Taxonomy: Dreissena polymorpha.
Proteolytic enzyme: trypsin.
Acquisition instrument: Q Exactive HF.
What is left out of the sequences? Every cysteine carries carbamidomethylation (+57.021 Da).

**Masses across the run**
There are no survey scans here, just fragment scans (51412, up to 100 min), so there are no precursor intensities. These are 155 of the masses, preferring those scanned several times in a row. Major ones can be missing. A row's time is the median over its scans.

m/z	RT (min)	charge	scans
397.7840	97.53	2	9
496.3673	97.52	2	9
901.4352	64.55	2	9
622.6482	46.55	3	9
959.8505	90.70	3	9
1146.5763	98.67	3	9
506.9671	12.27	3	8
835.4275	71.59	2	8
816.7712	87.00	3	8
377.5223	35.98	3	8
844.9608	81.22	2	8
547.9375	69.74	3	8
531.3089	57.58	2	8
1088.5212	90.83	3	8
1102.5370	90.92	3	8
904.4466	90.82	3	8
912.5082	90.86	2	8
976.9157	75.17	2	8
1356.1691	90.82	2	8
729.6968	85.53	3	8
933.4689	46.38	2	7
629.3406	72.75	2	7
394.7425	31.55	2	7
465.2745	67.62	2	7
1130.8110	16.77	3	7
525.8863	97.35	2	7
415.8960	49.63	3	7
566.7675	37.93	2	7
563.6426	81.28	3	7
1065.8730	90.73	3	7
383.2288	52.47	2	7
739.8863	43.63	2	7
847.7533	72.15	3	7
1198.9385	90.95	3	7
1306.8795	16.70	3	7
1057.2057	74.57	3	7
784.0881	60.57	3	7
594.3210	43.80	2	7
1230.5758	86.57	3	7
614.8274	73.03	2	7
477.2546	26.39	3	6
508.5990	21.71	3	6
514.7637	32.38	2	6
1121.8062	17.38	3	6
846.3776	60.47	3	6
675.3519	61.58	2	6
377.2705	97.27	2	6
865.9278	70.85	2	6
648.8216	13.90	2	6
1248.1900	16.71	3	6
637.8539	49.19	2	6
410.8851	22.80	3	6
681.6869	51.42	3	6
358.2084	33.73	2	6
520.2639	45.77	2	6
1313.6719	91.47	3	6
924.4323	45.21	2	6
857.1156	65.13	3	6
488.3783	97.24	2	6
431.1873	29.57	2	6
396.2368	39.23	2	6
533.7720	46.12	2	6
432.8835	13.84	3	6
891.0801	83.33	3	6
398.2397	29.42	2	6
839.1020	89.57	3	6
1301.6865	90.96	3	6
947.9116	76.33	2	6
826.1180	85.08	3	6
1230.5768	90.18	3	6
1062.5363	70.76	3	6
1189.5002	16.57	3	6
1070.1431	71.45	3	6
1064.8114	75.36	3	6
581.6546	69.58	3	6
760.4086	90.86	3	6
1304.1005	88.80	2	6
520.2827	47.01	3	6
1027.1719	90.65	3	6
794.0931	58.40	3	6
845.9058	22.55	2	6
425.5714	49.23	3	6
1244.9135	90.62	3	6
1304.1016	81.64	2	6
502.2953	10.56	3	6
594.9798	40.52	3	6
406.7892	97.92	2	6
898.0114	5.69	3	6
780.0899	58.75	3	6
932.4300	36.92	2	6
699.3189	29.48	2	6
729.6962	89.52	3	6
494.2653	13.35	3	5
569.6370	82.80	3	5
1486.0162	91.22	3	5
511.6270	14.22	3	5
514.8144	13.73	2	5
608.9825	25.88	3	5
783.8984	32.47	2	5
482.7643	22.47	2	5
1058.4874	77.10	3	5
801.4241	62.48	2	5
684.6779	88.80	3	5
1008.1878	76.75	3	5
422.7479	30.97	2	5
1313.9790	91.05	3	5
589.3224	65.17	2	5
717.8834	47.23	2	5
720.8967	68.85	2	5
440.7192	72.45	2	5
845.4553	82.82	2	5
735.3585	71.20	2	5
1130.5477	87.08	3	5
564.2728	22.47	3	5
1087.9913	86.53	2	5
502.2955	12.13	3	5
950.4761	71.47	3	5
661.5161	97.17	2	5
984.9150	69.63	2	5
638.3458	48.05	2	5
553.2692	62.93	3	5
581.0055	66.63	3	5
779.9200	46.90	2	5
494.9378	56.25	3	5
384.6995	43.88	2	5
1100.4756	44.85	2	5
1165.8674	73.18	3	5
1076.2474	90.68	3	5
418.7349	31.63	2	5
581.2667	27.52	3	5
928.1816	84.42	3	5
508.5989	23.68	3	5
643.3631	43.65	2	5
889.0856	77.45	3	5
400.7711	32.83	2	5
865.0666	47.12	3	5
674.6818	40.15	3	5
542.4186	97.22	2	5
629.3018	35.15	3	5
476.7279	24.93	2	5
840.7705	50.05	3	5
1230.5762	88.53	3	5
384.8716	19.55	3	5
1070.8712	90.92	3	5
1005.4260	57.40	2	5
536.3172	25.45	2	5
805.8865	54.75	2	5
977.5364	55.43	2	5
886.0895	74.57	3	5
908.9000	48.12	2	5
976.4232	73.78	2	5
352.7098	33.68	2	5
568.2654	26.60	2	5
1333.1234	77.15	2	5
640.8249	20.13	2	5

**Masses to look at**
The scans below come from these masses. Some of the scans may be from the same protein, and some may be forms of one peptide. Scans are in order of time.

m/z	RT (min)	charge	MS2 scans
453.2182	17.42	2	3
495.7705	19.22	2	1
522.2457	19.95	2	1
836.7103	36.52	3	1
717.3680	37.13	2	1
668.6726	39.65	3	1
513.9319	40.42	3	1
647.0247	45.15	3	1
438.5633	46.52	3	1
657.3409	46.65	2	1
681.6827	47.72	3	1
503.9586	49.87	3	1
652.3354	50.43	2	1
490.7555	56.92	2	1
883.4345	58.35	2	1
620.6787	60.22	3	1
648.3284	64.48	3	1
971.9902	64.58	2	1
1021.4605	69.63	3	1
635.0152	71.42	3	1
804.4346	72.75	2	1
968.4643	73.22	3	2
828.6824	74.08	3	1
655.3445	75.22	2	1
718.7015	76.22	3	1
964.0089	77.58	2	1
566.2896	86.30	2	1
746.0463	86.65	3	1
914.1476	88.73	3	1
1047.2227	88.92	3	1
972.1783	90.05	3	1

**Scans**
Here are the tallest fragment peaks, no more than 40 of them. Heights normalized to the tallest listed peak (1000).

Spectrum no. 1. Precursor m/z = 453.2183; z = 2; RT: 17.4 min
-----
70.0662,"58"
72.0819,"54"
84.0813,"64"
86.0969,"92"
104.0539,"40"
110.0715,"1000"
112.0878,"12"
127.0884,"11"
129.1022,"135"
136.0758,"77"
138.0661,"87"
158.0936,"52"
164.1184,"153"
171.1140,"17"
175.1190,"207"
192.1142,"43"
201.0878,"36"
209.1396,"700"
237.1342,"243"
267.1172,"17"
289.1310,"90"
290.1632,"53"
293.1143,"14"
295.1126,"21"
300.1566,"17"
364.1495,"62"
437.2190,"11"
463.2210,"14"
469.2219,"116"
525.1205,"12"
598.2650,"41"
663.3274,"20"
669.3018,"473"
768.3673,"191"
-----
Leading candidate: HVAEYMR
Conf.: 99%
From: Large ribosomal subunit protein uL18 (DPMN_151457, A0A9D4J6Z2)
Peak assignments:
y1 175.1190
y3 469.2219
y4 598.2650
y5 669.3018
y6 768.3673
b2 237.1342
y1-NH3 158.0936
y2-NH3 289.1310
b3-H2O 290.1632
a2 209.1396
internal VA 171.1140
internal AE 201.0878
internal YM-CO 267.1172
internal EY 293.1143
internal YM 295.1126
internal VAE 300.1566
internal AEY 364.1495
internal VAEY 463.2210
imm. V 72.0819
imm. M 104.0539
imm. H 110.0715
imm. R-NH3 112.0878
imm. Y 136.0758

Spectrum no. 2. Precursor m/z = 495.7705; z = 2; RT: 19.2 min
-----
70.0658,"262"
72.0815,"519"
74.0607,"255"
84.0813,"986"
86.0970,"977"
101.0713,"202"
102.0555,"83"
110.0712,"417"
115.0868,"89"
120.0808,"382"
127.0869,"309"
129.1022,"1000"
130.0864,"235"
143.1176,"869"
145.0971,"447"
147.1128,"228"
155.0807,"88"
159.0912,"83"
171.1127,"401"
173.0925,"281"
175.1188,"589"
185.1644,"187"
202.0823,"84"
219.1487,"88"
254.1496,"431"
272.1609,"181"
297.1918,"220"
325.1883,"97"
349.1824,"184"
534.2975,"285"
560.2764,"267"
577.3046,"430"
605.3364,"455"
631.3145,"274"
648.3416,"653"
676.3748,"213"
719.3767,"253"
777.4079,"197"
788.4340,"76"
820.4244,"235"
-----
Leading candidate: GLTAAGK(+43.01)SSR
Conf.: 90%
From: Ribosomal protein L15 (DPMN_010003, A0A9D4S0M6)
Peak assignments:
y1 175.1188
y3 349.1824
y5 577.3046
y6 648.3416
y7 719.3767
y8 820.4244
b2 171.1127
b3 272.1609
y5-NH3 560.2764
y6-NH3 631.3145
b3-H2O 254.1496
b4-H2O 325.1883
a2 143.1176
internal TA-CO 145.0971
internal TA-H2O 155.0807
internal TA 173.0925
imm. T 74.0607
imm. L/I 86.0970

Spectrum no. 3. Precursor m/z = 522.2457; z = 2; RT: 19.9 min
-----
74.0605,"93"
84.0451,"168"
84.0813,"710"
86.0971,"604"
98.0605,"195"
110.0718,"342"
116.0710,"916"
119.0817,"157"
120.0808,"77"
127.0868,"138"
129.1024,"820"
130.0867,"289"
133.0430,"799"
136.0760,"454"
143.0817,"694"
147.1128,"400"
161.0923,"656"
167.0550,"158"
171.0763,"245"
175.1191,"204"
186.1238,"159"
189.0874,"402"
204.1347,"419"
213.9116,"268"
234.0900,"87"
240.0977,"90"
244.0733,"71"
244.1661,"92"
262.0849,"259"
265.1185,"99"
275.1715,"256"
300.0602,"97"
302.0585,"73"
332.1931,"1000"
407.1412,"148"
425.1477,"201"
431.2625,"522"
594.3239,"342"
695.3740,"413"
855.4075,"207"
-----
Leading candidate: STCTYVGAGK
Conf.: 99%
From: GMP reductase (DPMN_171587, A0A9D4DZE6)
Peak assignments:
y1 147.1128
y2 204.1347
y3 275.1715
y4 332.1931
y5 431.2625
y6 594.3239
y7 695.3740
y8 855.4075
b2 189.0874
y1-H2O 129.1024
y1-NH3 130.0867
y2-H2O 186.1238
b2-H2O 171.0763
a2 161.0923
internal TC-CO 234.0900
internal TC-H2O 244.0733
internal TC 262.0849
internal TY 265.1185
internal CTY-H2O 407.1412
internal CTY 425.1477
imm. T 74.0605
imm. K-NH3 84.0813
imm. C(cam) 133.0430
imm. Y 136.0760

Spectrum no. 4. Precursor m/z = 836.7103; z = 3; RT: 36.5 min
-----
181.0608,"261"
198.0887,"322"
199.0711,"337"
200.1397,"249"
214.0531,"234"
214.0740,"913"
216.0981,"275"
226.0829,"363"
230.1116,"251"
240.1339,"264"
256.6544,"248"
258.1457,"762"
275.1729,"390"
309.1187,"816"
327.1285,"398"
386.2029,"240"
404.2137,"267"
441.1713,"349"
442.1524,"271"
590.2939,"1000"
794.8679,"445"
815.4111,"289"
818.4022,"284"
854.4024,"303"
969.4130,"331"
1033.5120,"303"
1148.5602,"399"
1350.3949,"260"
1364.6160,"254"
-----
Leading candidate: ESQNLDDTQNSQDSKEVWEQK
Conf.: 90%
From: H/ACA ribonucleoprotein complex subunit 2 (DPMN_166619, A0A9D4F2F7)
Peak assignments:
y2 275.1729
y3 404.2137
y4 590.2939
y6 818.4022
y9 1148.5602
y2-NH3 258.1457
y3-H2O 386.2029
y13-NH3^2+ 794.8679
b2-H2O 199.0711
b3-H2O 327.1285
b4-H2O 441.1713
b4-NH3 442.1524
internal SQ-H2O 198.0887
internal SQ 216.0981
internal TQ 230.1116

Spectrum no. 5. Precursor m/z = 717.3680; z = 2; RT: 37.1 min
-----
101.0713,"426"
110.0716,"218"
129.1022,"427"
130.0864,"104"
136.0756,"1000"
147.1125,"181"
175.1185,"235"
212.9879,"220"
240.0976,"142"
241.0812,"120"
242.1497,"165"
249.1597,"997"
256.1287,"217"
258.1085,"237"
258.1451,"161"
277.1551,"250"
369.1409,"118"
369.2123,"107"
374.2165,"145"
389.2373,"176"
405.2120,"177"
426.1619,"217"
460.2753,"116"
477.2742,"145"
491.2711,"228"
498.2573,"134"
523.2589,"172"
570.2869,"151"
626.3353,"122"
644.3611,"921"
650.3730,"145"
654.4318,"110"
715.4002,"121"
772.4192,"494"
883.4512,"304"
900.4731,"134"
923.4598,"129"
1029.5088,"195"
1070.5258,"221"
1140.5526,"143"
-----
Leading candidate: YIQEQGAPSALEK
Conf.: 99%
From: Obg-like ATPase 1 (DPMN_128752, A0A9D4H1F8)
Peak assignments:
y1 147.1125
y3 389.2373
y4 460.2753
y6 644.3611
y7 715.4002
y8 772.4192
y9 900.4731
y10 1029.5088
b2 277.1551
b3 405.2120
y1-H2O 129.1022
y1-NH3 130.0864
y2-H2O 258.1451
y9-NH3 883.4512
y11-H2O^2+ 570.2869
b11-H2O 1140.5526
a2 249.1597
internal QE-H2O 240.0976
internal IQ 242.1497
internal APS 256.1287
internal QE 258.1085
internal PSAL 369.2123
internal PSALE 498.2573
imm. Q 101.0713
imm. Y 136.0756
Apparently also in the isolation window: KRHEVPPHVFAITDNAYR (3+), giving y1 175.1185, y4 523.2589, b5 650.3730, y8 923.4598, y9 1070.5258

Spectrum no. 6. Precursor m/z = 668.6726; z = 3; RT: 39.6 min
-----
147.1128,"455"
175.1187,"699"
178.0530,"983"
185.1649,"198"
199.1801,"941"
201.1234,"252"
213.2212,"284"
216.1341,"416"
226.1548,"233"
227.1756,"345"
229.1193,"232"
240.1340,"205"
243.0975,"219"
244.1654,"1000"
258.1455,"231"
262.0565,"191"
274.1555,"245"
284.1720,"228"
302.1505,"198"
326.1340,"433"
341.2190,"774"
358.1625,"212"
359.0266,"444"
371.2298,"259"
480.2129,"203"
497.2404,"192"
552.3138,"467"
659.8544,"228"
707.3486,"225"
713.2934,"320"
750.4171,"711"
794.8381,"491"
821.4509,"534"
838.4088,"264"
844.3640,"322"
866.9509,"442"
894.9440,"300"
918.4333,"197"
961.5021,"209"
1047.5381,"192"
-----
Leading candidate: none found

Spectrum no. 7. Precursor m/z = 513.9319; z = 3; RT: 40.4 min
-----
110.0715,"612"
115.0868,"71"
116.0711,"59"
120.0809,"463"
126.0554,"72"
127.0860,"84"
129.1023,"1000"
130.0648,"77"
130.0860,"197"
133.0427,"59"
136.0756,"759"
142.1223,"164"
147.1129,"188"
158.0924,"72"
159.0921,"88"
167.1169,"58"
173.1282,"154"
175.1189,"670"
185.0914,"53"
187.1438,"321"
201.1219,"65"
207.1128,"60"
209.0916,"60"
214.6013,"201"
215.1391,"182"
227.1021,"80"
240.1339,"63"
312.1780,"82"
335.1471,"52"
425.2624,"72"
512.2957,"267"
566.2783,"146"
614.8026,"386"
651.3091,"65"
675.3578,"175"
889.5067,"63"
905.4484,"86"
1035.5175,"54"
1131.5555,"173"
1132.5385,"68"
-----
Leading candidate: LTPPPEETYSLHR
Conf.: 99%
From: ABC1 atypical kinase-like domain-containing protein (DPMN_071552, A0A9D3Z4V8)
Peak assignments:
y1 175.1189
y2 312.1780
y3 425.2624
y4 512.2957
y5 675.3578
y7 905.4484
y9^2+ 566.2783
y10^2+ 614.8026
b2 215.1391
y1-NH3 158.0924
a2 187.1438
internal SL-CO 173.1282
internal SL 201.1219
internal PE-H2O 209.0916
internal PE 227.1021
imm. H 110.0715
imm. Y 136.0756

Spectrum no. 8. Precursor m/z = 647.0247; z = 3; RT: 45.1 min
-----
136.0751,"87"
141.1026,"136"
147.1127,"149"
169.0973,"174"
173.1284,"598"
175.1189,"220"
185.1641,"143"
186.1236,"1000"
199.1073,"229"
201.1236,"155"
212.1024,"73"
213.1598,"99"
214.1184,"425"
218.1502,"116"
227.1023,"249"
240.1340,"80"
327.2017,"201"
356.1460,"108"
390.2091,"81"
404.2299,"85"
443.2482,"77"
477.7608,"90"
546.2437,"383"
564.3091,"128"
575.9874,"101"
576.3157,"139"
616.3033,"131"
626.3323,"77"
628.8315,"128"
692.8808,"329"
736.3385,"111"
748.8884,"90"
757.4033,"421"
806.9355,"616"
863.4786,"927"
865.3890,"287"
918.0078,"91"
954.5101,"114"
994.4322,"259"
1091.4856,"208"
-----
Leading candidate: NVLVEKEIERLPENTR
Conf.: 99%
From: Prefoldin subunit 1 (DPMN_032746, A0A9D4M5N2)
Peak assignments:
y1 175.1189
y3 390.2091
y5 616.3033
y7^2+ 443.2482
y9^2+ 564.3091
y10^2+ 628.8315
y11^2+ 692.8808
y12^2+ 757.4033
y13^2+ 806.9355
y14^2+ 863.4786
y14^3+ 575.9874
b2 214.1184
b3 327.2017
y12-NH3^2+ 748.8884
a2 186.1236
internal VL-CO 185.1641
internal PE-CO 199.1073
internal VL 213.1598
internal PE 227.1023
Apparently also in the isolation window: SLPEECATWAK (2+), giving y1 147.1127, b2 201.1236, y2 218.1502, y3 404.2299, y5 576.3157, y6 736.3385, y7 865.3890, y8 994.4322, y9 1091.4856

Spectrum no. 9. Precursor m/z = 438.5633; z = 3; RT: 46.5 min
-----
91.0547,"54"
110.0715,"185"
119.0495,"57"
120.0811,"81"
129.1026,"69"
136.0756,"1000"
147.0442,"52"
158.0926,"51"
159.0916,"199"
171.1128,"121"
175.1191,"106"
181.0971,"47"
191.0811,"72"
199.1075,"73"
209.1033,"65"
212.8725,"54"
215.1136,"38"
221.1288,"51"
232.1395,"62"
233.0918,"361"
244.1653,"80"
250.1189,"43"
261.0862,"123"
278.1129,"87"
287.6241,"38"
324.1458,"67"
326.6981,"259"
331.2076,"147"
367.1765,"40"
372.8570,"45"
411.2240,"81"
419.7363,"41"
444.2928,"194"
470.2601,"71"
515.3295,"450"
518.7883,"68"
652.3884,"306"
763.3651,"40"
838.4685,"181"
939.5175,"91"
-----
Leading candidate: YNPTWHAIVGR
Conf.: 99%
From: Dynein light chain (DPMN_007222, A0A9D4MVU1)
Peak assignments:
y1 175.1191
y2 232.1395
y3 331.2076
y4 444.2928
y5 515.3295
y6 652.3884
y6^2+ 326.6981
y7 838.4685
y7^2+ 419.7363
y8 939.5175
y8^2+ 470.2601
y9^2+ 518.7883
b2 278.1129
y1-NH3 158.0926
y2-NH3 215.1136
y7-NH3^2+ 411.2240
b2-NH3 261.0862
a2 250.1189
internal PT-CO 171.1128
internal PT-H2O 181.0971
internal PT 199.1075
internal HA 209.1033
internal WH 324.1458
imm. H 110.0715
imm. Y 136.0756
imm. W 159.0916

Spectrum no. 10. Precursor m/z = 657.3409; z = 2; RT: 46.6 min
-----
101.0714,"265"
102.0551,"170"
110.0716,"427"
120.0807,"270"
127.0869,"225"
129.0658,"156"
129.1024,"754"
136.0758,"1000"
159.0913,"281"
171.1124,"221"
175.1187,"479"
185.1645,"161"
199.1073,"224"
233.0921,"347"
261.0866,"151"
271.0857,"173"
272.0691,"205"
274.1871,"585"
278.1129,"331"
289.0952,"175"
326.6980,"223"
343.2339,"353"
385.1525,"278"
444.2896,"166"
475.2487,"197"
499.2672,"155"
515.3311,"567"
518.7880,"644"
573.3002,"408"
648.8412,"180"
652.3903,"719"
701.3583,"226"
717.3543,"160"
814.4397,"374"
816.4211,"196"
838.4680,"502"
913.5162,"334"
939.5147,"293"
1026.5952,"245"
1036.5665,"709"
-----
The same neutral mass as scan 9, at another charge and at about the same time. Shared peaks include that scan's y1, y4, y5, y6, y6^2+, y7, y8 and y9^2+.
Leading candidate: YNPTWHAIVGR
Conf.: 99%
From: Dynein light chain (DPMN_007222, A0A9D4MVU1)
Peak assignments:
y1 175.1187
y4 444.2896
y5 515.3311
y6 652.3903
y6^2+ 326.6980
y7 838.4680
y8 939.5147
y9 1036.5665
y9^2+ 518.7880
b2 278.1129
b2-NH3 261.0866
internal PT-CO 171.1124
internal PT 199.1073
imm. H 110.0716
imm. Y 136.0758
imm. W 159.0913

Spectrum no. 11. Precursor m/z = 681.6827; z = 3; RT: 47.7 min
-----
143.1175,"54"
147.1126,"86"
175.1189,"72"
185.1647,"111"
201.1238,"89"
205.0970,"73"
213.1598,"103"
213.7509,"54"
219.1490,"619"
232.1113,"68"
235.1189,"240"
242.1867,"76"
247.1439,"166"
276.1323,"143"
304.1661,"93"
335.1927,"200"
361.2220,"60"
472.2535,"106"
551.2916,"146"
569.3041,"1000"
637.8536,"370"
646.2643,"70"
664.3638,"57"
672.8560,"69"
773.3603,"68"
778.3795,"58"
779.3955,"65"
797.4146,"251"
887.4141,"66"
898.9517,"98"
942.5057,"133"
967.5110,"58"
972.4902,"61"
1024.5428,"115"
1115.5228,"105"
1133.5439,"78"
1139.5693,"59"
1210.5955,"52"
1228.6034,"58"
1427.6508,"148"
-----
Leading candidate: VFGALKGCADGGIDIPHSTK
Conf.: 99%
From: Large ribosomal subunit protein uL18 (DPMN_151457, A0A9D4J6Z2)
Peak assignments:
y1 147.1126
y3 335.1927
y4 472.2535
y5 569.3041
y7 797.4146
y10 1024.5428
y11 1139.5693
y12 1210.5955
y14 1427.6508
y15^2+ 778.3795
y18^2+ 898.9517
y19^2+ 972.4902
b2 247.1439
b3 304.1661
b12 1133.5439
y5-H2O 551.2916
b12-H2O 1115.5228
b13-H2O 1228.6034
a2 219.1490
internal FG 205.0970
internal PH 235.1189
internal LK 242.1867
internal FGA 276.1323

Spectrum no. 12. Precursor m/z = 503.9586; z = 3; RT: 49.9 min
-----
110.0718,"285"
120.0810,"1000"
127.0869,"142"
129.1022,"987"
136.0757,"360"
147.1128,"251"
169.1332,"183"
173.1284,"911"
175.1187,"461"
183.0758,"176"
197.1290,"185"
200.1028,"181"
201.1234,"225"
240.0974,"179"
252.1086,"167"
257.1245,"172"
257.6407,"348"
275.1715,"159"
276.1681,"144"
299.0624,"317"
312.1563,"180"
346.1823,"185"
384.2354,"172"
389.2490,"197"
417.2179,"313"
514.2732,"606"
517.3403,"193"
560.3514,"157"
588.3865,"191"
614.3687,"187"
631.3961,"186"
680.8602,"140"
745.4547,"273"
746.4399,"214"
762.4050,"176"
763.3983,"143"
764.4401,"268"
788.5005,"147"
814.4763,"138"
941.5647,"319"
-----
Leading candidate: AQQQLPVDLELKK
Conf.: 90%
From: Prefoldin subunit 1 (DPMN_032746, A0A9D4M5N2)
Peak assignments:
y1 147.1128
y4 517.3403
y6 745.4547
y8 941.5647
b2 200.1028
y1-H2O 129.1022
b2-NH3 183.0758

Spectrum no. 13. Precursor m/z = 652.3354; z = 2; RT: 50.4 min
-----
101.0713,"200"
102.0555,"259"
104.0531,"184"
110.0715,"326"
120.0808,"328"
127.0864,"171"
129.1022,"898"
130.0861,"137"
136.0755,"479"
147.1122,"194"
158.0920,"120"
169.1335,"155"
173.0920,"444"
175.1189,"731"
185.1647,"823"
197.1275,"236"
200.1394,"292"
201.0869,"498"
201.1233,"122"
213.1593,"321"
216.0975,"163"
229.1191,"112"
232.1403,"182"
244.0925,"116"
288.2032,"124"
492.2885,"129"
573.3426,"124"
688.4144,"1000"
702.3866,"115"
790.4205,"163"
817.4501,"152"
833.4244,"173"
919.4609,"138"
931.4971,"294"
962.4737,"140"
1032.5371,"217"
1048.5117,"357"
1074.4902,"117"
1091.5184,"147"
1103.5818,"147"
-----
Leading candidate: AEATNEPVFLGR
Conf.: 99%
From: Obg-like ATPase 1 (DPMN_128752, A0A9D4H1F8)
Peak assignments:
y1 175.1189
y2 232.1403
y4 492.2885
y6 688.4144
y7 817.4501
y8 931.4971
y9 1032.5371
y10 1103.5818
b2 201.0869
y1-NH3 158.0920
a2 173.0920
imm. E 102.0555
imm. F 120.0808

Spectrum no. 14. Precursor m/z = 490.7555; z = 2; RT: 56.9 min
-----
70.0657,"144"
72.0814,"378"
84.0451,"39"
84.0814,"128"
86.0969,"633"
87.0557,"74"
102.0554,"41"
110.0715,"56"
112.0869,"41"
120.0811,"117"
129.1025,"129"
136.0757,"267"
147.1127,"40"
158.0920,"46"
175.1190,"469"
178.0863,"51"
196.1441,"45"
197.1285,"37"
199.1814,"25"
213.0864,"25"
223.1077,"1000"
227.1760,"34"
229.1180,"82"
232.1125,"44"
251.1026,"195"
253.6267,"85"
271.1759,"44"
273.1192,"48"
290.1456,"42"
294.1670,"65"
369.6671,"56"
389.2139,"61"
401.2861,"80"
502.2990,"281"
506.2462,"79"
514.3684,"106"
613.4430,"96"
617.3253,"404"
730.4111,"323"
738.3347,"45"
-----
Leading candidate: SYIDLVDR
Conf.: 99%
From: ACB domain-containing protein (DPMN_064346, A0A9D4CDN6)
Peak assignments:
y1 175.1190
y2 290.1456
y3 389.2139
y4 502.2990
y5 617.3253
y6 730.4111
b2 251.1026
y1-NH3 158.0920
y2-NH3 273.1192
a2 223.1077
internal ID 229.1180
imm. V 72.0814
imm. L/I 86.0969
imm. R-NH3 112.0869
imm. Y 136.0757

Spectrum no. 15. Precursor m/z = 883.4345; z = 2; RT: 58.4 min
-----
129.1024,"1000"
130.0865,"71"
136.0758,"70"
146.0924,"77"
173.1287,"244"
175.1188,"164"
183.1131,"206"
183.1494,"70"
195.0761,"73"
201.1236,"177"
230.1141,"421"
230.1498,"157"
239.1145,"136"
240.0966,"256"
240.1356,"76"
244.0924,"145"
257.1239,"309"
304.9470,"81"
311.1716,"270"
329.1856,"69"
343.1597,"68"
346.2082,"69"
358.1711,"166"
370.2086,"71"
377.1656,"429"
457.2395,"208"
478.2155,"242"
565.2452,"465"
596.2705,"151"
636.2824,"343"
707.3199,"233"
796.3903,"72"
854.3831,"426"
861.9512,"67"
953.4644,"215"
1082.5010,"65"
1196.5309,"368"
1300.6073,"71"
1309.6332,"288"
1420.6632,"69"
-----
Leading candidate: VTQQLNEVFAASTKDD
Conf.: 99%
From: GMP reductase (DPMN_171587, A0A9D4DZE6)
Peak assignments:
y3 377.1656
y4 478.2155
y5 565.2452
y6 636.2824
y7 707.3199
y8 854.3831
y9 953.4644
y10 1082.5010
y11 1196.5309
y12 1309.6332
b2 201.1236
b3 329.1856
b4 457.2395
y13-NH3 1420.6632
b2-H2O 183.1131
b3-H2O 311.1716
b7-NH3 796.3903
a2 173.1287
internal TQ 230.1141
internal TK 230.1498
internal NE 244.0924
internal QQ 257.1239
internal NEV 343.1597
internal TQQ 358.1711
internal QQL 370.2086

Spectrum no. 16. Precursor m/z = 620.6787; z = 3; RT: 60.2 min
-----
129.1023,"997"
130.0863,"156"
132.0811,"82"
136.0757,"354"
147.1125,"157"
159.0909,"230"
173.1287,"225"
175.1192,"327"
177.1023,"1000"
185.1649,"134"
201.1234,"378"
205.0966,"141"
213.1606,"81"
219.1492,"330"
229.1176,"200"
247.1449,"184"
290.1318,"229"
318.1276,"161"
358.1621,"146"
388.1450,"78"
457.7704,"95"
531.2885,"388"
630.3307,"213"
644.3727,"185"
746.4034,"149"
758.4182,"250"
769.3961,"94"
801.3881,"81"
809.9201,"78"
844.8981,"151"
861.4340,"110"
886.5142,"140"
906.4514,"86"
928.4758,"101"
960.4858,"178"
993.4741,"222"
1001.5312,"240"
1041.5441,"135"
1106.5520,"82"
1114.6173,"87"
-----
Leading candidate: LKDLEFIDKNIGGLER
Conf.: 99%
From: Obg-like ATPase 1 (DPMN_128752, A0A9D4H1F8)
Peak assignments:
y1 175.1192
y5 531.2885
y6 644.3727
y7 758.4182
y8 886.5142
y9 1001.5312
y10 1114.6173
y14^2+ 809.9201
b6 746.4034
internal DLE 358.1621

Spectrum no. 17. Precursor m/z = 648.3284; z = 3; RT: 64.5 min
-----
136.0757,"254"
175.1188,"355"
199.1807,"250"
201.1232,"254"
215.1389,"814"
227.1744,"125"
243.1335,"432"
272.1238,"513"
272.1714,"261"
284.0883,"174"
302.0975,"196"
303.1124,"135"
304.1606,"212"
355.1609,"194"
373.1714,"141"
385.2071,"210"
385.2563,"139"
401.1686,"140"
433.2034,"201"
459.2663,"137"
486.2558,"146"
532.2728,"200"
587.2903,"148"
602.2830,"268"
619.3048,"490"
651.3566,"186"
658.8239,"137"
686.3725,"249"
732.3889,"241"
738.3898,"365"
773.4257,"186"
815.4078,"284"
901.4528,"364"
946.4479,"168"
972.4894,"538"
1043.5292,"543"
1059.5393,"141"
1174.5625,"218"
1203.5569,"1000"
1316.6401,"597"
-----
Leading candidate: IEGDVIICAAYSHELPR
Conf.: 99%
From: Large ribosomal subunit protein uL18 (DPMN_151457, A0A9D4J6Z2)
Peak assignments:
y1 175.1188
y2 272.1714
y3 385.2563
y5 651.3566
y6 738.3898
y7 901.4528
y8 972.4894
y9 1043.5292
y10 1203.5569
y10^2+ 602.2830
y11 1316.6401
y11^2+ 658.8239
b2 243.1335
a2 215.1389
internal II-CO 199.1807
internal II 227.1744
internal GDV 272.1238
internal EGD-H2O 284.0883
internal EGD 302.0975
internal CAA 303.1124
internal GDVI 385.2071
internal EGDV 401.1686
imm. Y 136.0757

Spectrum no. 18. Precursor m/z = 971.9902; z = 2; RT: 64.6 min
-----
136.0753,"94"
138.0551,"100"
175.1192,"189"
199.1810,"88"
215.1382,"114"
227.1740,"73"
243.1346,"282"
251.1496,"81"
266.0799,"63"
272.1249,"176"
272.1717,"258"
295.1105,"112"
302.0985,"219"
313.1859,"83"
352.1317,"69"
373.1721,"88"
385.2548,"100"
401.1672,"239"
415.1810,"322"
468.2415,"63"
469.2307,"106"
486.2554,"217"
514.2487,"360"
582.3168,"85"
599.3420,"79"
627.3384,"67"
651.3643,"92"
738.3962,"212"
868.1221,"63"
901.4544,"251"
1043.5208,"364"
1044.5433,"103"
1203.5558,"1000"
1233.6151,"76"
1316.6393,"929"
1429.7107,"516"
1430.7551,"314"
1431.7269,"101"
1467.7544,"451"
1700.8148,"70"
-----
The same neutral mass as scan 17, in a different charge state and at about the same time. Recurring here: that scan's y2, y3, y5, y6, y7, y9, y10 and y11.
Leading candidate: IEGDVIICAAYSHELPR
Conf.: 99%
From: Large ribosomal subunit protein uL18 (DPMN_151457, A0A9D4J6Z2)
Peak assignments:
y1 175.1192
y2 272.1717
y3 385.2548
y5 651.3643
y6 738.3962
y7 901.4544
y9 1043.5208
y10 1203.5558
y11 1316.6393
y12 1429.7107
y15 1700.8148
b2 243.1346
b4 415.1810
b5 514.2487
b6 627.3384
a2 215.1382
a5 486.2554
a6 599.3420
internal II-CO 199.1810
internal II 227.1740
internal GDV 272.1249
internal EGD 302.0985
internal EGDV 401.1672
imm. Y 136.0753

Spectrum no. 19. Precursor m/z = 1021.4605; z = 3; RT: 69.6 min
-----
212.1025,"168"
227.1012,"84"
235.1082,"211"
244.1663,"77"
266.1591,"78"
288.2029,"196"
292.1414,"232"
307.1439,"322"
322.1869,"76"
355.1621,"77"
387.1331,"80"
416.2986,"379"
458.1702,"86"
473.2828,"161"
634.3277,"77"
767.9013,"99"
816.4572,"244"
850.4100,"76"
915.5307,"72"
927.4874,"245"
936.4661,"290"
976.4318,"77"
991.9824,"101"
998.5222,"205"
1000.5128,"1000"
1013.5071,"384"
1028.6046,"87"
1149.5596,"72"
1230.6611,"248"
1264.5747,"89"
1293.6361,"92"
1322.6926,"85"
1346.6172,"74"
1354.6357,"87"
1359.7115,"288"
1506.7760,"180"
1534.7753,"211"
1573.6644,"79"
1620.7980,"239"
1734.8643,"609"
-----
Leading candidate: none found

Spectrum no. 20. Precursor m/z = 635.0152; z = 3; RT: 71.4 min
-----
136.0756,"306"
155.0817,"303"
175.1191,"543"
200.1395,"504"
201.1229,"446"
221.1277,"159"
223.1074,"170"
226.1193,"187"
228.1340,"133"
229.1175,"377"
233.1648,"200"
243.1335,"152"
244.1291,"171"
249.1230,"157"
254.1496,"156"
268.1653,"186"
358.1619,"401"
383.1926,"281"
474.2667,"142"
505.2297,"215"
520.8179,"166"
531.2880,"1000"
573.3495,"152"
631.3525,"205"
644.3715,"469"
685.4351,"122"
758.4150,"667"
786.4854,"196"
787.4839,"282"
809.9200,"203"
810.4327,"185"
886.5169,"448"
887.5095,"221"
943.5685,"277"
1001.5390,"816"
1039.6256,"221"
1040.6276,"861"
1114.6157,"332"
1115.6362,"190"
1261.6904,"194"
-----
Against scan 16, this peptide measures about 43.01 Da heavier. The peaks in common include scan 16's y1, y5, y6, y7, y8, y9, y10 and y14^2+.
Leading candidate: LK(+43.01)DLEFIDKNIGGLER
Conf.: 80%
Competing matches: (+43.01)-LKDLEFIDKNIGGLER, probability 10%
The fragments leave the site open.
From: Obg-like ATPase 1 (DPMN_128752, A0A9D4H1F8)
Peak assignments (first sequence):
y1 175.1191
y4 474.2667
y5 531.2880
y6 644.3715
y7 758.4150
y8 886.5169
y9 1001.5390
y10 1114.6157
y11 1261.6904
y11^2+ 631.3525
y14^2+ 809.9200
b2-NH3 268.1653
b3-NH3 383.1926
internal NI-CO 200.1395
internal DL-CO 201.1229
internal NI 228.1340
internal DL 229.1175
internal LE 243.1335
internal DK 244.1291
internal DLE 358.1619
internal DLEF 505.2297

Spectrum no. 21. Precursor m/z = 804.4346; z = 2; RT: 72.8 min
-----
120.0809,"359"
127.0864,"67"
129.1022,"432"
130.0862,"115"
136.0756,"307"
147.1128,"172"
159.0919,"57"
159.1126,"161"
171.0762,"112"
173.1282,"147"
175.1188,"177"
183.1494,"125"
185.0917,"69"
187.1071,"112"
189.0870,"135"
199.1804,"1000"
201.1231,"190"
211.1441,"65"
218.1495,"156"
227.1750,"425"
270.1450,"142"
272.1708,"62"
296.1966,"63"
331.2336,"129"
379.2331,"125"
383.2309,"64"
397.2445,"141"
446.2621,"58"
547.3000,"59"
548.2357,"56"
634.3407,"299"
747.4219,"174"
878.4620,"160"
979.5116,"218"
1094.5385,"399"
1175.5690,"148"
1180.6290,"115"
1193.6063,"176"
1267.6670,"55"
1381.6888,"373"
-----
Leading candidate: LISTVDTMLSTDIAK
Conf.: 99%
From: Achaete scute target 1 (DPMN_089034, A0A9D4KXE8)
Peak assignments:
y1 147.1128
y2 218.1495
y3 331.2336
y4 446.2621
y6 634.3407
y7 747.4219
y8 878.4620
y9 979.5116
y10 1094.5385
y11 1193.6063
y13 1381.6888
b2 227.1750
y1-H2O 129.1022
y1-NH3 130.0862
y2-NH3 201.1231
b3-H2O 296.1966
b4-H2O 397.2445
a2 199.1804
internal ST-H2O 171.0762
internal ST 189.0870

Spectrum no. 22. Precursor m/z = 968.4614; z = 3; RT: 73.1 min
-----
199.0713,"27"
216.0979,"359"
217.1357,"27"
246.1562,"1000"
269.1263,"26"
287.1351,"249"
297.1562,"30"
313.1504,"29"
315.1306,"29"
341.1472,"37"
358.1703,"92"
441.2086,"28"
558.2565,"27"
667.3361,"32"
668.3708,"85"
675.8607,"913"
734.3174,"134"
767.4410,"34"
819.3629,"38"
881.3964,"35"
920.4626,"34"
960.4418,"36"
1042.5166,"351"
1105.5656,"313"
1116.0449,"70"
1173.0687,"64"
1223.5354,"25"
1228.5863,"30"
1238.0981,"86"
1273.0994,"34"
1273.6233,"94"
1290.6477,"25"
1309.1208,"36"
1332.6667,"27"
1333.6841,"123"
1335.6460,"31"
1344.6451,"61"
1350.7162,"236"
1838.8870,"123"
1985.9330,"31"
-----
Leading candidate: SQAAAEN(+0.98)FPFCTIDPNESRVPIPDAR
Conf.: 75%
Competing matches: SQAAAENFPFCTIDPNESRVPIPDAR as its M+1 isotope, probability 5%; another sequence or form, probability 20%
Either deamidation, or the instrument picked a heavier isotope.
From: Obg-like ATPase 1 (DPMN_128752, A0A9D4H1F8), if the peptide is right
Peak assignments (first sequence):
y2 246.1562
y6 668.3708
y7 767.4410
y12 1350.7162
y12^2+ 675.8607
y16^2+ 920.4626
y18^2+ 1042.5166
y19^2+ 1116.0449
y21^2+ 1238.0981
y22^2+ 1273.6233
y23^2+ 1309.1208
y24^2+ 1344.6451
b2 216.0979
b3 287.1351
b4 358.1703
b6 558.2565
y4-NH3 441.2086
y12-NH3 1333.6841
y12-NH3^2+ 667.3361
y24-H2O^2+ 1335.6460
b2-NH3 199.0713
b3-H2O 269.1263
b4-NH3 341.1472
internal PFCTID 734.3174

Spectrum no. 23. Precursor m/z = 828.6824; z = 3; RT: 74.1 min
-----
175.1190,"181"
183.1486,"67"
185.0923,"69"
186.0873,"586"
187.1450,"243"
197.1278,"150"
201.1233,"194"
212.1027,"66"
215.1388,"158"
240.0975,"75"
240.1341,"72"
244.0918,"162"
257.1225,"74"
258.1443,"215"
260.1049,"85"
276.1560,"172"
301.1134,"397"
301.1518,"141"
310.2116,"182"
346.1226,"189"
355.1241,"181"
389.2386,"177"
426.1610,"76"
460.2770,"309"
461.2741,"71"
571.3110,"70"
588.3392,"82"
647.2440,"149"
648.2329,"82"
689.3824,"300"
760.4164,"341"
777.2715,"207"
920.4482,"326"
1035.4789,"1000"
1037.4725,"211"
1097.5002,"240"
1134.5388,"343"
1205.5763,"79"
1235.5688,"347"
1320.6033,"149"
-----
Leading candidate: NADMSEEMQQDAVDCATQALEK
Conf.: 99%
From: Dynein light chain (DPMN_007222, A0A9D4MVU1)
Peak assignments:
y2 276.1560
y3 389.2386
y4 460.2770
y5 588.3392
y6 689.3824
y7 760.4164
y8 920.4482
y9 1035.4789
y10 1134.5388
y11 1205.5763
y12 1320.6033
b2 186.0873
b3 301.1134
b6 648.2329
b7 777.2715
y2-H2O 258.1443
y5-NH3 571.3110
internal QD 244.0918
internal QQ 257.1225
internal MQ 260.1049
internal ATQ 301.1518
internal SEE 346.1226

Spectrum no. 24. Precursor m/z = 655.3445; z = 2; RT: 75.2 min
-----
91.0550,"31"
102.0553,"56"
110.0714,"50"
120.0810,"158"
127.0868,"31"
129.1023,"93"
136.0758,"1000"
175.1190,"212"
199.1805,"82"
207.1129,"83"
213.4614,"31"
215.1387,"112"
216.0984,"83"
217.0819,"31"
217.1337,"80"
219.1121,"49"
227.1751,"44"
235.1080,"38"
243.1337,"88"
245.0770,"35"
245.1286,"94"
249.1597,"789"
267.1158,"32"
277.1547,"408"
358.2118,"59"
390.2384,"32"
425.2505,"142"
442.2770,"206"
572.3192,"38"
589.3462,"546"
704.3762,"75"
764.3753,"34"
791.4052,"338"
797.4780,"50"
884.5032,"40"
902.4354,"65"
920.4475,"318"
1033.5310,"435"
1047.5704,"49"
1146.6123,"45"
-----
Leading candidate: YLLESDFPGLR
Conf.: 99%
From: Achaete scute target 1 (DPMN_089034, A0A9D4KXE8)
Peak assignments:
y1 175.1190
y4 442.2770
y5 589.3462
y6 704.3762
y7 791.4052
y8 920.4475
y9 1033.5310
y10 1146.6123
b2 277.1547
b3 390.2384
y4-NH3 425.2505
y5-NH3 572.3192
y8-H2O 902.4354
a2 249.1597
internal LL-CO 199.1805
internal LE-CO 215.1387
internal ES 217.0819
internal FP-CO 217.1337
internal LL 227.1751
internal LE 243.1337
internal FP 245.1286
imm. E 102.0553
imm. F 120.0810
imm. Y 136.0758

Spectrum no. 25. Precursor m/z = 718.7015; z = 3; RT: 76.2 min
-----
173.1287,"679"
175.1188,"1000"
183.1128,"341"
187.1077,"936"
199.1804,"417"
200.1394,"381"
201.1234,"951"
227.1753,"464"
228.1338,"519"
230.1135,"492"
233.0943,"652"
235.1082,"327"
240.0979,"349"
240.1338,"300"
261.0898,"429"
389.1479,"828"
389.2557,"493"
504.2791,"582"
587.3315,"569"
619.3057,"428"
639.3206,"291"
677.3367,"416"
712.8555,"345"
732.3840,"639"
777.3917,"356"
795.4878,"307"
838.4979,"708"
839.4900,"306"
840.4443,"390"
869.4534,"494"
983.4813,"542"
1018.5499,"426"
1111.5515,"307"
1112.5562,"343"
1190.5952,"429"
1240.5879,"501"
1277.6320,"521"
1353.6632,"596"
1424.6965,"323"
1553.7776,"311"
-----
Leading candidate: MEQVISILEQNHLDDLTR
Conf.: 99%
From: Uncharacterized protein (DPMN_119294, A0A9D4GLP5)
Peak assignments:
y1 175.1188
y3 389.2557
y4 504.2791
y5 619.3057
y6 732.3840
y7 869.4534
y8 983.4813
y9 1111.5515
y10 1240.5879
y11 1353.6632
y11^2+ 677.3367
y13 1553.7776
y13^2+ 777.3917
b2 261.0898
b3 389.1479
a2 233.0943
internal IS-CO 173.1287
internal IS-H2O 183.1128
internal IL-CO 199.1804
internal QV-CO 200.1394
internal IS 201.1234
internal IL 227.1753
internal QV 228.1338
y9 13C 1112.5562

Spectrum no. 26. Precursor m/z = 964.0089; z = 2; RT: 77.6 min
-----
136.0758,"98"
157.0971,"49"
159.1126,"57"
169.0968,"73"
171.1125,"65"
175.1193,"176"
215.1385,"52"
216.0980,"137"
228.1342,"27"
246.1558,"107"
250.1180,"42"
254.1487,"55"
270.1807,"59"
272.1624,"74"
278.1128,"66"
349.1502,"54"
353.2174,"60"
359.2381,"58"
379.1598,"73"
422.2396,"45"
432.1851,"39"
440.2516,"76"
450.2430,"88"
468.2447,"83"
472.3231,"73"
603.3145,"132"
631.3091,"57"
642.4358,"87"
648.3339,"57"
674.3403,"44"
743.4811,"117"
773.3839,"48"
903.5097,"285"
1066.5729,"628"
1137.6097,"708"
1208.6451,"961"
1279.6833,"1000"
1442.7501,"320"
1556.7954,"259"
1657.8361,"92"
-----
Leading candidate: VGLTNYAAAYCTGLLIAR
Conf.: 99%
From: Large ribosomal subunit protein uL18 (DPMN_151457, A0A9D4J6Z2)
Peak assignments:
y1 175.1193
y2 246.1558
y3 359.2381
y4 472.3231
y6 642.4358
y7 743.4811
y8 903.5097
y9 1066.5729
y10 1137.6097
y11 1208.6451
y12 1279.6833
y13 1442.7501
y14 1556.7954
y15 1657.8361
b2 157.0971
b3 270.1807
b6 648.3339
b4-H2O 353.2174
b5-NH3 468.2447
b6-NH3 631.3091
b8-NH3 773.3839
internal GL 171.1125
internal LT 215.1385
internal TN 216.0980
internal NY-CO 250.1180
internal GLT-H2O 254.1487
internal GLT 272.1624
internal NY 278.1128
internal NYA 349.1502
internal TNY 379.1598
imm. Y 136.0758

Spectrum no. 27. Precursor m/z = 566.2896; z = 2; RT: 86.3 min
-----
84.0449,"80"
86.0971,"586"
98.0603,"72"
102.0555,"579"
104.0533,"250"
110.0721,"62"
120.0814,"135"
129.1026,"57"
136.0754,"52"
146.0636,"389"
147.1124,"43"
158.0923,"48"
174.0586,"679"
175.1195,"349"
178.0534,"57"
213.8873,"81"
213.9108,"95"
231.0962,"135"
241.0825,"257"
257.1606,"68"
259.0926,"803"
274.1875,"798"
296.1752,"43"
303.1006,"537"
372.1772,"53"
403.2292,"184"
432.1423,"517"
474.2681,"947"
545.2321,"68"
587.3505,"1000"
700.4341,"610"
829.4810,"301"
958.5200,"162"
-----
Leading candidate: (+42.01)-MEELIAEVR
Conf.: 99%
From: Agenet-like domain-containing protein (DPMN_139315, A0A9D4G5R4)
Peak assignments:
y1 175.1195
y2 274.1875
y3 403.2292
y4 474.2681
y5 587.3505
y6 700.4341
y7 829.4810
y8 958.5200
b1 174.0586
b2 303.1006
b3 432.1423
b4 545.2321
y1-NH3 158.0923
y2-NH3 257.1606
a1 146.0636
internal EE-CO 231.0962
internal EE-H2O 241.0825
internal EE 259.0926
internal EEL 372.1772
imm. E-H2O 84.0449
imm. L/I 86.0971
imm. E 102.0555
imm. M 104.0533

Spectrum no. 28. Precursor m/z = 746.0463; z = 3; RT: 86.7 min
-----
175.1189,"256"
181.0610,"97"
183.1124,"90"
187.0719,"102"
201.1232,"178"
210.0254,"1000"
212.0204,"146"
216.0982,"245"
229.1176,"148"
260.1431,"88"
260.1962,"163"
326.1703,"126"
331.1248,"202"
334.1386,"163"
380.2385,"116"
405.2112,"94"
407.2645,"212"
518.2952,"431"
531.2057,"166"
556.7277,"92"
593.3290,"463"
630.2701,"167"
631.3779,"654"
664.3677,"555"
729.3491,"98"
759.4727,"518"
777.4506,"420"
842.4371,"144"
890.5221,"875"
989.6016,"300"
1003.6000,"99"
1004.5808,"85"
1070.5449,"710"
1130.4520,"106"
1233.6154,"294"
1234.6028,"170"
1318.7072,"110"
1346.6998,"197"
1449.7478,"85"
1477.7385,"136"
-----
Leading candidate: unidentified
A peptide near this m/z would explain some peaks: LDLAGRDLTDYLMKILTER (3+), giving y1 175.1189, b2 229.1176, y3 405.2112, y4 518.2952, y5 631.3779, y6 759.4727, y8 1003.6000, b10 1070.5449, b11 1233.6154, b12 1346.6998, b13 1477.7385

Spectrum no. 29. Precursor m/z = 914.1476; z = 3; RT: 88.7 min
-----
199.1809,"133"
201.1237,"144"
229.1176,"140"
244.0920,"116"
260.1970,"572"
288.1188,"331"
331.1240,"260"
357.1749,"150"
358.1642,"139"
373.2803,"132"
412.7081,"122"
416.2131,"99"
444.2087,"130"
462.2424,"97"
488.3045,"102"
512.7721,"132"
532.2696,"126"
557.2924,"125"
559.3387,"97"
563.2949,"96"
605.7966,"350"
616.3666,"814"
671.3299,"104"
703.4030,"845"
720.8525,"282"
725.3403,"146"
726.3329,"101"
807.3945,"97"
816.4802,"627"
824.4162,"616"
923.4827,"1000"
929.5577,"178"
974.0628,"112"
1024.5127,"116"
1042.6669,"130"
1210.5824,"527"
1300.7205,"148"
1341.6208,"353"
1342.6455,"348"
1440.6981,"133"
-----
Leading candidate: HTIMAGNVVTGEMVEELLLSGADIIK
Conf.: 99%
From: GMP reductase (DPMN_171587, A0A9D4DZE6)
Peak assignments:
y2 260.1970
y3 373.2803
y4 488.3045
y5 559.3387
y6 616.3666
y7 703.4030
y8 816.4802
y9 929.5577
y10 1042.6669
y12 1300.7205
b7 725.3403
b8 824.4162
b8^2+ 412.7081
b9 923.4827
b9^2+ 462.2424
b10 1024.5127
b10^2+ 512.7721
b12 1210.5824
b12^2+ 605.7966
b13 1341.6208
b13^2+ 671.3299
b14 1440.6981
b14^2+ 720.8525
b8-NH3 807.3945
b11-H2O^2+ 532.2696
internal VT 201.1237
internal VE 229.1176
internal GAD 244.0920
internal TGE 288.1188
internal SGAD 331.1240
internal GADI 357.1749

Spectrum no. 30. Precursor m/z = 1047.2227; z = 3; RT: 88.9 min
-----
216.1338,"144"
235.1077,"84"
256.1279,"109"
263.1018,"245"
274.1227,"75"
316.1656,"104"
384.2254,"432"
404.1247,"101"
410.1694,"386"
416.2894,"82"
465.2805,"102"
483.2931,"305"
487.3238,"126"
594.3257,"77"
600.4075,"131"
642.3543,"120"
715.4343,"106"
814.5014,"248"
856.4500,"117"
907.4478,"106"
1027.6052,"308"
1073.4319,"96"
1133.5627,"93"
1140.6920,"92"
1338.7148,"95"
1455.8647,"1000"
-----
Leading candidate: FDFLCENFQPASKVPAFLNVVDIAGLVK as its M+1 isotope
Conf.: 90%
From: Obg-like ATPase 1 (DPMN_128752, A0A9D4H1F8)
Peak assignments:
y4 416.2894
y5 487.3238
y6 600.4075
y7 715.4343
y8 814.5014
y10 1027.6052
y11 1140.6920
y14 1455.8647
b2 263.1018
b3 410.1694
b8 1073.4319
a2 235.1077
internal SK 216.1338
internal PAS 256.1279
internal LC 274.1227
internal PAF 316.1656
internal PASK 384.2254
internal CEN 404.1247
internal PASKV 483.2931

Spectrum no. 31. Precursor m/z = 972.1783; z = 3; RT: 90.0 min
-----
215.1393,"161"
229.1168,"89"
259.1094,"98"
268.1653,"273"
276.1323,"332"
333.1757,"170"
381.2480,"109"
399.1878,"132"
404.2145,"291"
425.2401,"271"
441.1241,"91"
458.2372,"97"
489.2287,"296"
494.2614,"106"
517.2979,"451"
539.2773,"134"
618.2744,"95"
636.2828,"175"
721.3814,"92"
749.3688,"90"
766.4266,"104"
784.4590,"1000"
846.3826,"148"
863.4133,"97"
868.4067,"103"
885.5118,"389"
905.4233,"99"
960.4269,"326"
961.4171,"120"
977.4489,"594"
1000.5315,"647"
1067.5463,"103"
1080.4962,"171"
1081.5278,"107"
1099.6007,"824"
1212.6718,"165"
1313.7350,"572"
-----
Leading candidate: FQCSLLNNPVLDSITIVDTPGILAGEK
Conf.: 99%
From: Achaete scute target 1 (DPMN_089034, A0A9D4KXE8)
Peak assignments:
y3 333.1757
y4 404.2145
y5 517.2979
y8 784.4590
y9 885.5118
y10 1000.5315
y11 1099.6007
y12 1212.6718
y13 1313.7350
b2 276.1323
b5 636.2828
b6 749.3688
b7 863.4133
b8 977.4489
b2-NH3 259.1094
b5-H2O 618.2744
b7-NH3 846.3826
b8-NH3 960.4269
internal IT 215.1393
internal LD 229.1168
internal PGI 268.1653
internal PGIL 381.2480
internal PVLD 425.2401

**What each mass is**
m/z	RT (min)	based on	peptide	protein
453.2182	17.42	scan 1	HVAEYMR	Large ribosomal subunit protein uL18 (A0A9D4J6Z2)
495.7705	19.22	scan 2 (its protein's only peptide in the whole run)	GLTAAGK(+43.01)SSR	Ribosomal protein L15 (A0A9D4S0M6) (rests on one peptide)
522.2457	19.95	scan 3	STCTYVGAGK	GMP reductase (A0A9D4DZE6)
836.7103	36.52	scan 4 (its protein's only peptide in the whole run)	ESQNLDDTQNSQDSKEVWEQK	H/ACA ribonucleoprotein complex subunit 2 (A0A9D4F2F7) (rests on one peptide)
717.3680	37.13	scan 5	YIQEQGAPSALEK	Obg-like ATPase 1 (A0A9D4H1F8)
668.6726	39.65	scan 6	unknown	-
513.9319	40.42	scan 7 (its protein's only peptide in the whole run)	LTPPPEETYSLHR	ABC1 atypical kinase-like domain-containing protein (A0A9D3Z4V8) (rests on one peptide)
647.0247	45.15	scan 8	NVLVEKEIERLPENTR	Prefoldin subunit 1 (A0A9D4M5N2)
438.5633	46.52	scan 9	YNPTWHAIVGR	Dynein light chain (A0A9D4MVU1)
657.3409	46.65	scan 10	YNPTWHAIVGR	Dynein light chain (A0A9D4MVU1)
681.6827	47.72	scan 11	VFGALKGCADGGIDIPHSTK	Large ribosomal subunit protein uL18 (A0A9D4J6Z2)
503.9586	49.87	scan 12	AQQQLPVDLELKK	Prefoldin subunit 1 (A0A9D4M5N2)
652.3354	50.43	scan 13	AEATNEPVFLGR	Obg-like ATPase 1 (A0A9D4H1F8)
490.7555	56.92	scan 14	SYIDLVDR	ACB domain-containing protein (A0A9D4CDN6)
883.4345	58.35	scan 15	VTQQLNEVFAASTKDD	GMP reductase (A0A9D4DZE6)
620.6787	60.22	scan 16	LKDLEFIDKNIGGLER	Obg-like ATPase 1 (A0A9D4H1F8)
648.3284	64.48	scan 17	IEGDVIICAAYSHELPR	Large ribosomal subunit protein uL18 (A0A9D4J6Z2)
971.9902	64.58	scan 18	IEGDVIICAAYSHELPR	Large ribosomal subunit protein uL18 (A0A9D4J6Z2)
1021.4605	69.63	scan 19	unknown	-
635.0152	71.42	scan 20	LK(+43.01)DLEFIDKNIGGLER (site uncertain)	Obg-like ATPase 1 (A0A9D4H1F8)
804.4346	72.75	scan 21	LISTVDTMLSTDIAK	Achaete scute target 1 (A0A9D4KXE8)
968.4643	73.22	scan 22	SQAAAEN(+0.98)FPFCTIDPNESRVPIPDAR (uncertain)	Obg-like ATPase 1 (A0A9D4H1F8), if the peptide is right
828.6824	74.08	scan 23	NADMSEEMQQDAVDCATQALEK	Dynein light chain (A0A9D4MVU1)
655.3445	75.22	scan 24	YLLESDFPGLR	Achaete scute target 1 (A0A9D4KXE8)
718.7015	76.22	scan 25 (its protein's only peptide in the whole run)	MEQVISILEQNHLDDLTR	Uncharacterized protein (A0A9D4GLP5) (rests on one peptide)
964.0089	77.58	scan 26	VGLTNYAAAYCTGLLIAR	Large ribosomal subunit protein uL18 (A0A9D4J6Z2)
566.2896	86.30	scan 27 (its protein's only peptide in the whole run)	(+42.01)-MEELIAEVR	Agenet-like domain-containing protein (A0A9D4G5R4) (rests on one peptide)
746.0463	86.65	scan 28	unknown	-
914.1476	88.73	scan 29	HTIMAGNVVTGEMVEELLLSGADIIK	GMP reductase (A0A9D4DZE6)
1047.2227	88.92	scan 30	FDFLCENFQPASKVPAFLNVVDIAGLVK as its M+1 isotope	Obg-like ATPase 1 (A0A9D4H1F8)
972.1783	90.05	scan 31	FQCSLLNNPVLDSITIVDTPGILAGEK	Achaete scute target 1 (A0A9D4KXE8)

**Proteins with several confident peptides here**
- Scans 1, 11, 17, 18 and 26: 4 peptides of Large ribosomal subunit protein uL18 (DPMN_151457, A0A9D4J6Z2). These scans cover residues 69-85, 90-107, 159-178 and 203-209 of its 299 residues.
- Scans 3, 15 and 29: 3 peptides of GMP reductase (DPMN_171587, A0A9D4DZE6). These scans cover residues 152-177, 314-323 and 336-351 of its 351 residues.
- Scans 5, 13, 16, 20 and 30: 4 peptides of Obg-like ATPase 1 (DPMN_128752, A0A9D4H1F8). These scans cover residues 7-18, 71-98, 154-169 and 281-293 of its 398 residues. Scan 22 may belong here too.
- Scans 8 and 12: 2 peptides of Prefoldin subunit 1 (DPMN_032746, A0A9D4M5N2). These scans cover residues 6-18 and 51-66 of its 130 residues.
- Scans 9, 10 and 23: 2 peptides of Dynein light chain (DPMN_007222, A0A9D4MVU1). These scans cover residues 10-31 and 50-60 of its 89 residues.
- Scans 21, 24 and 31: 3 peptides of Achaete scute target 1 (DPMN_089034, A0A9D4KXE8). These scans cover residues 75-85, 134-160 and 376-390 of its 538 residues.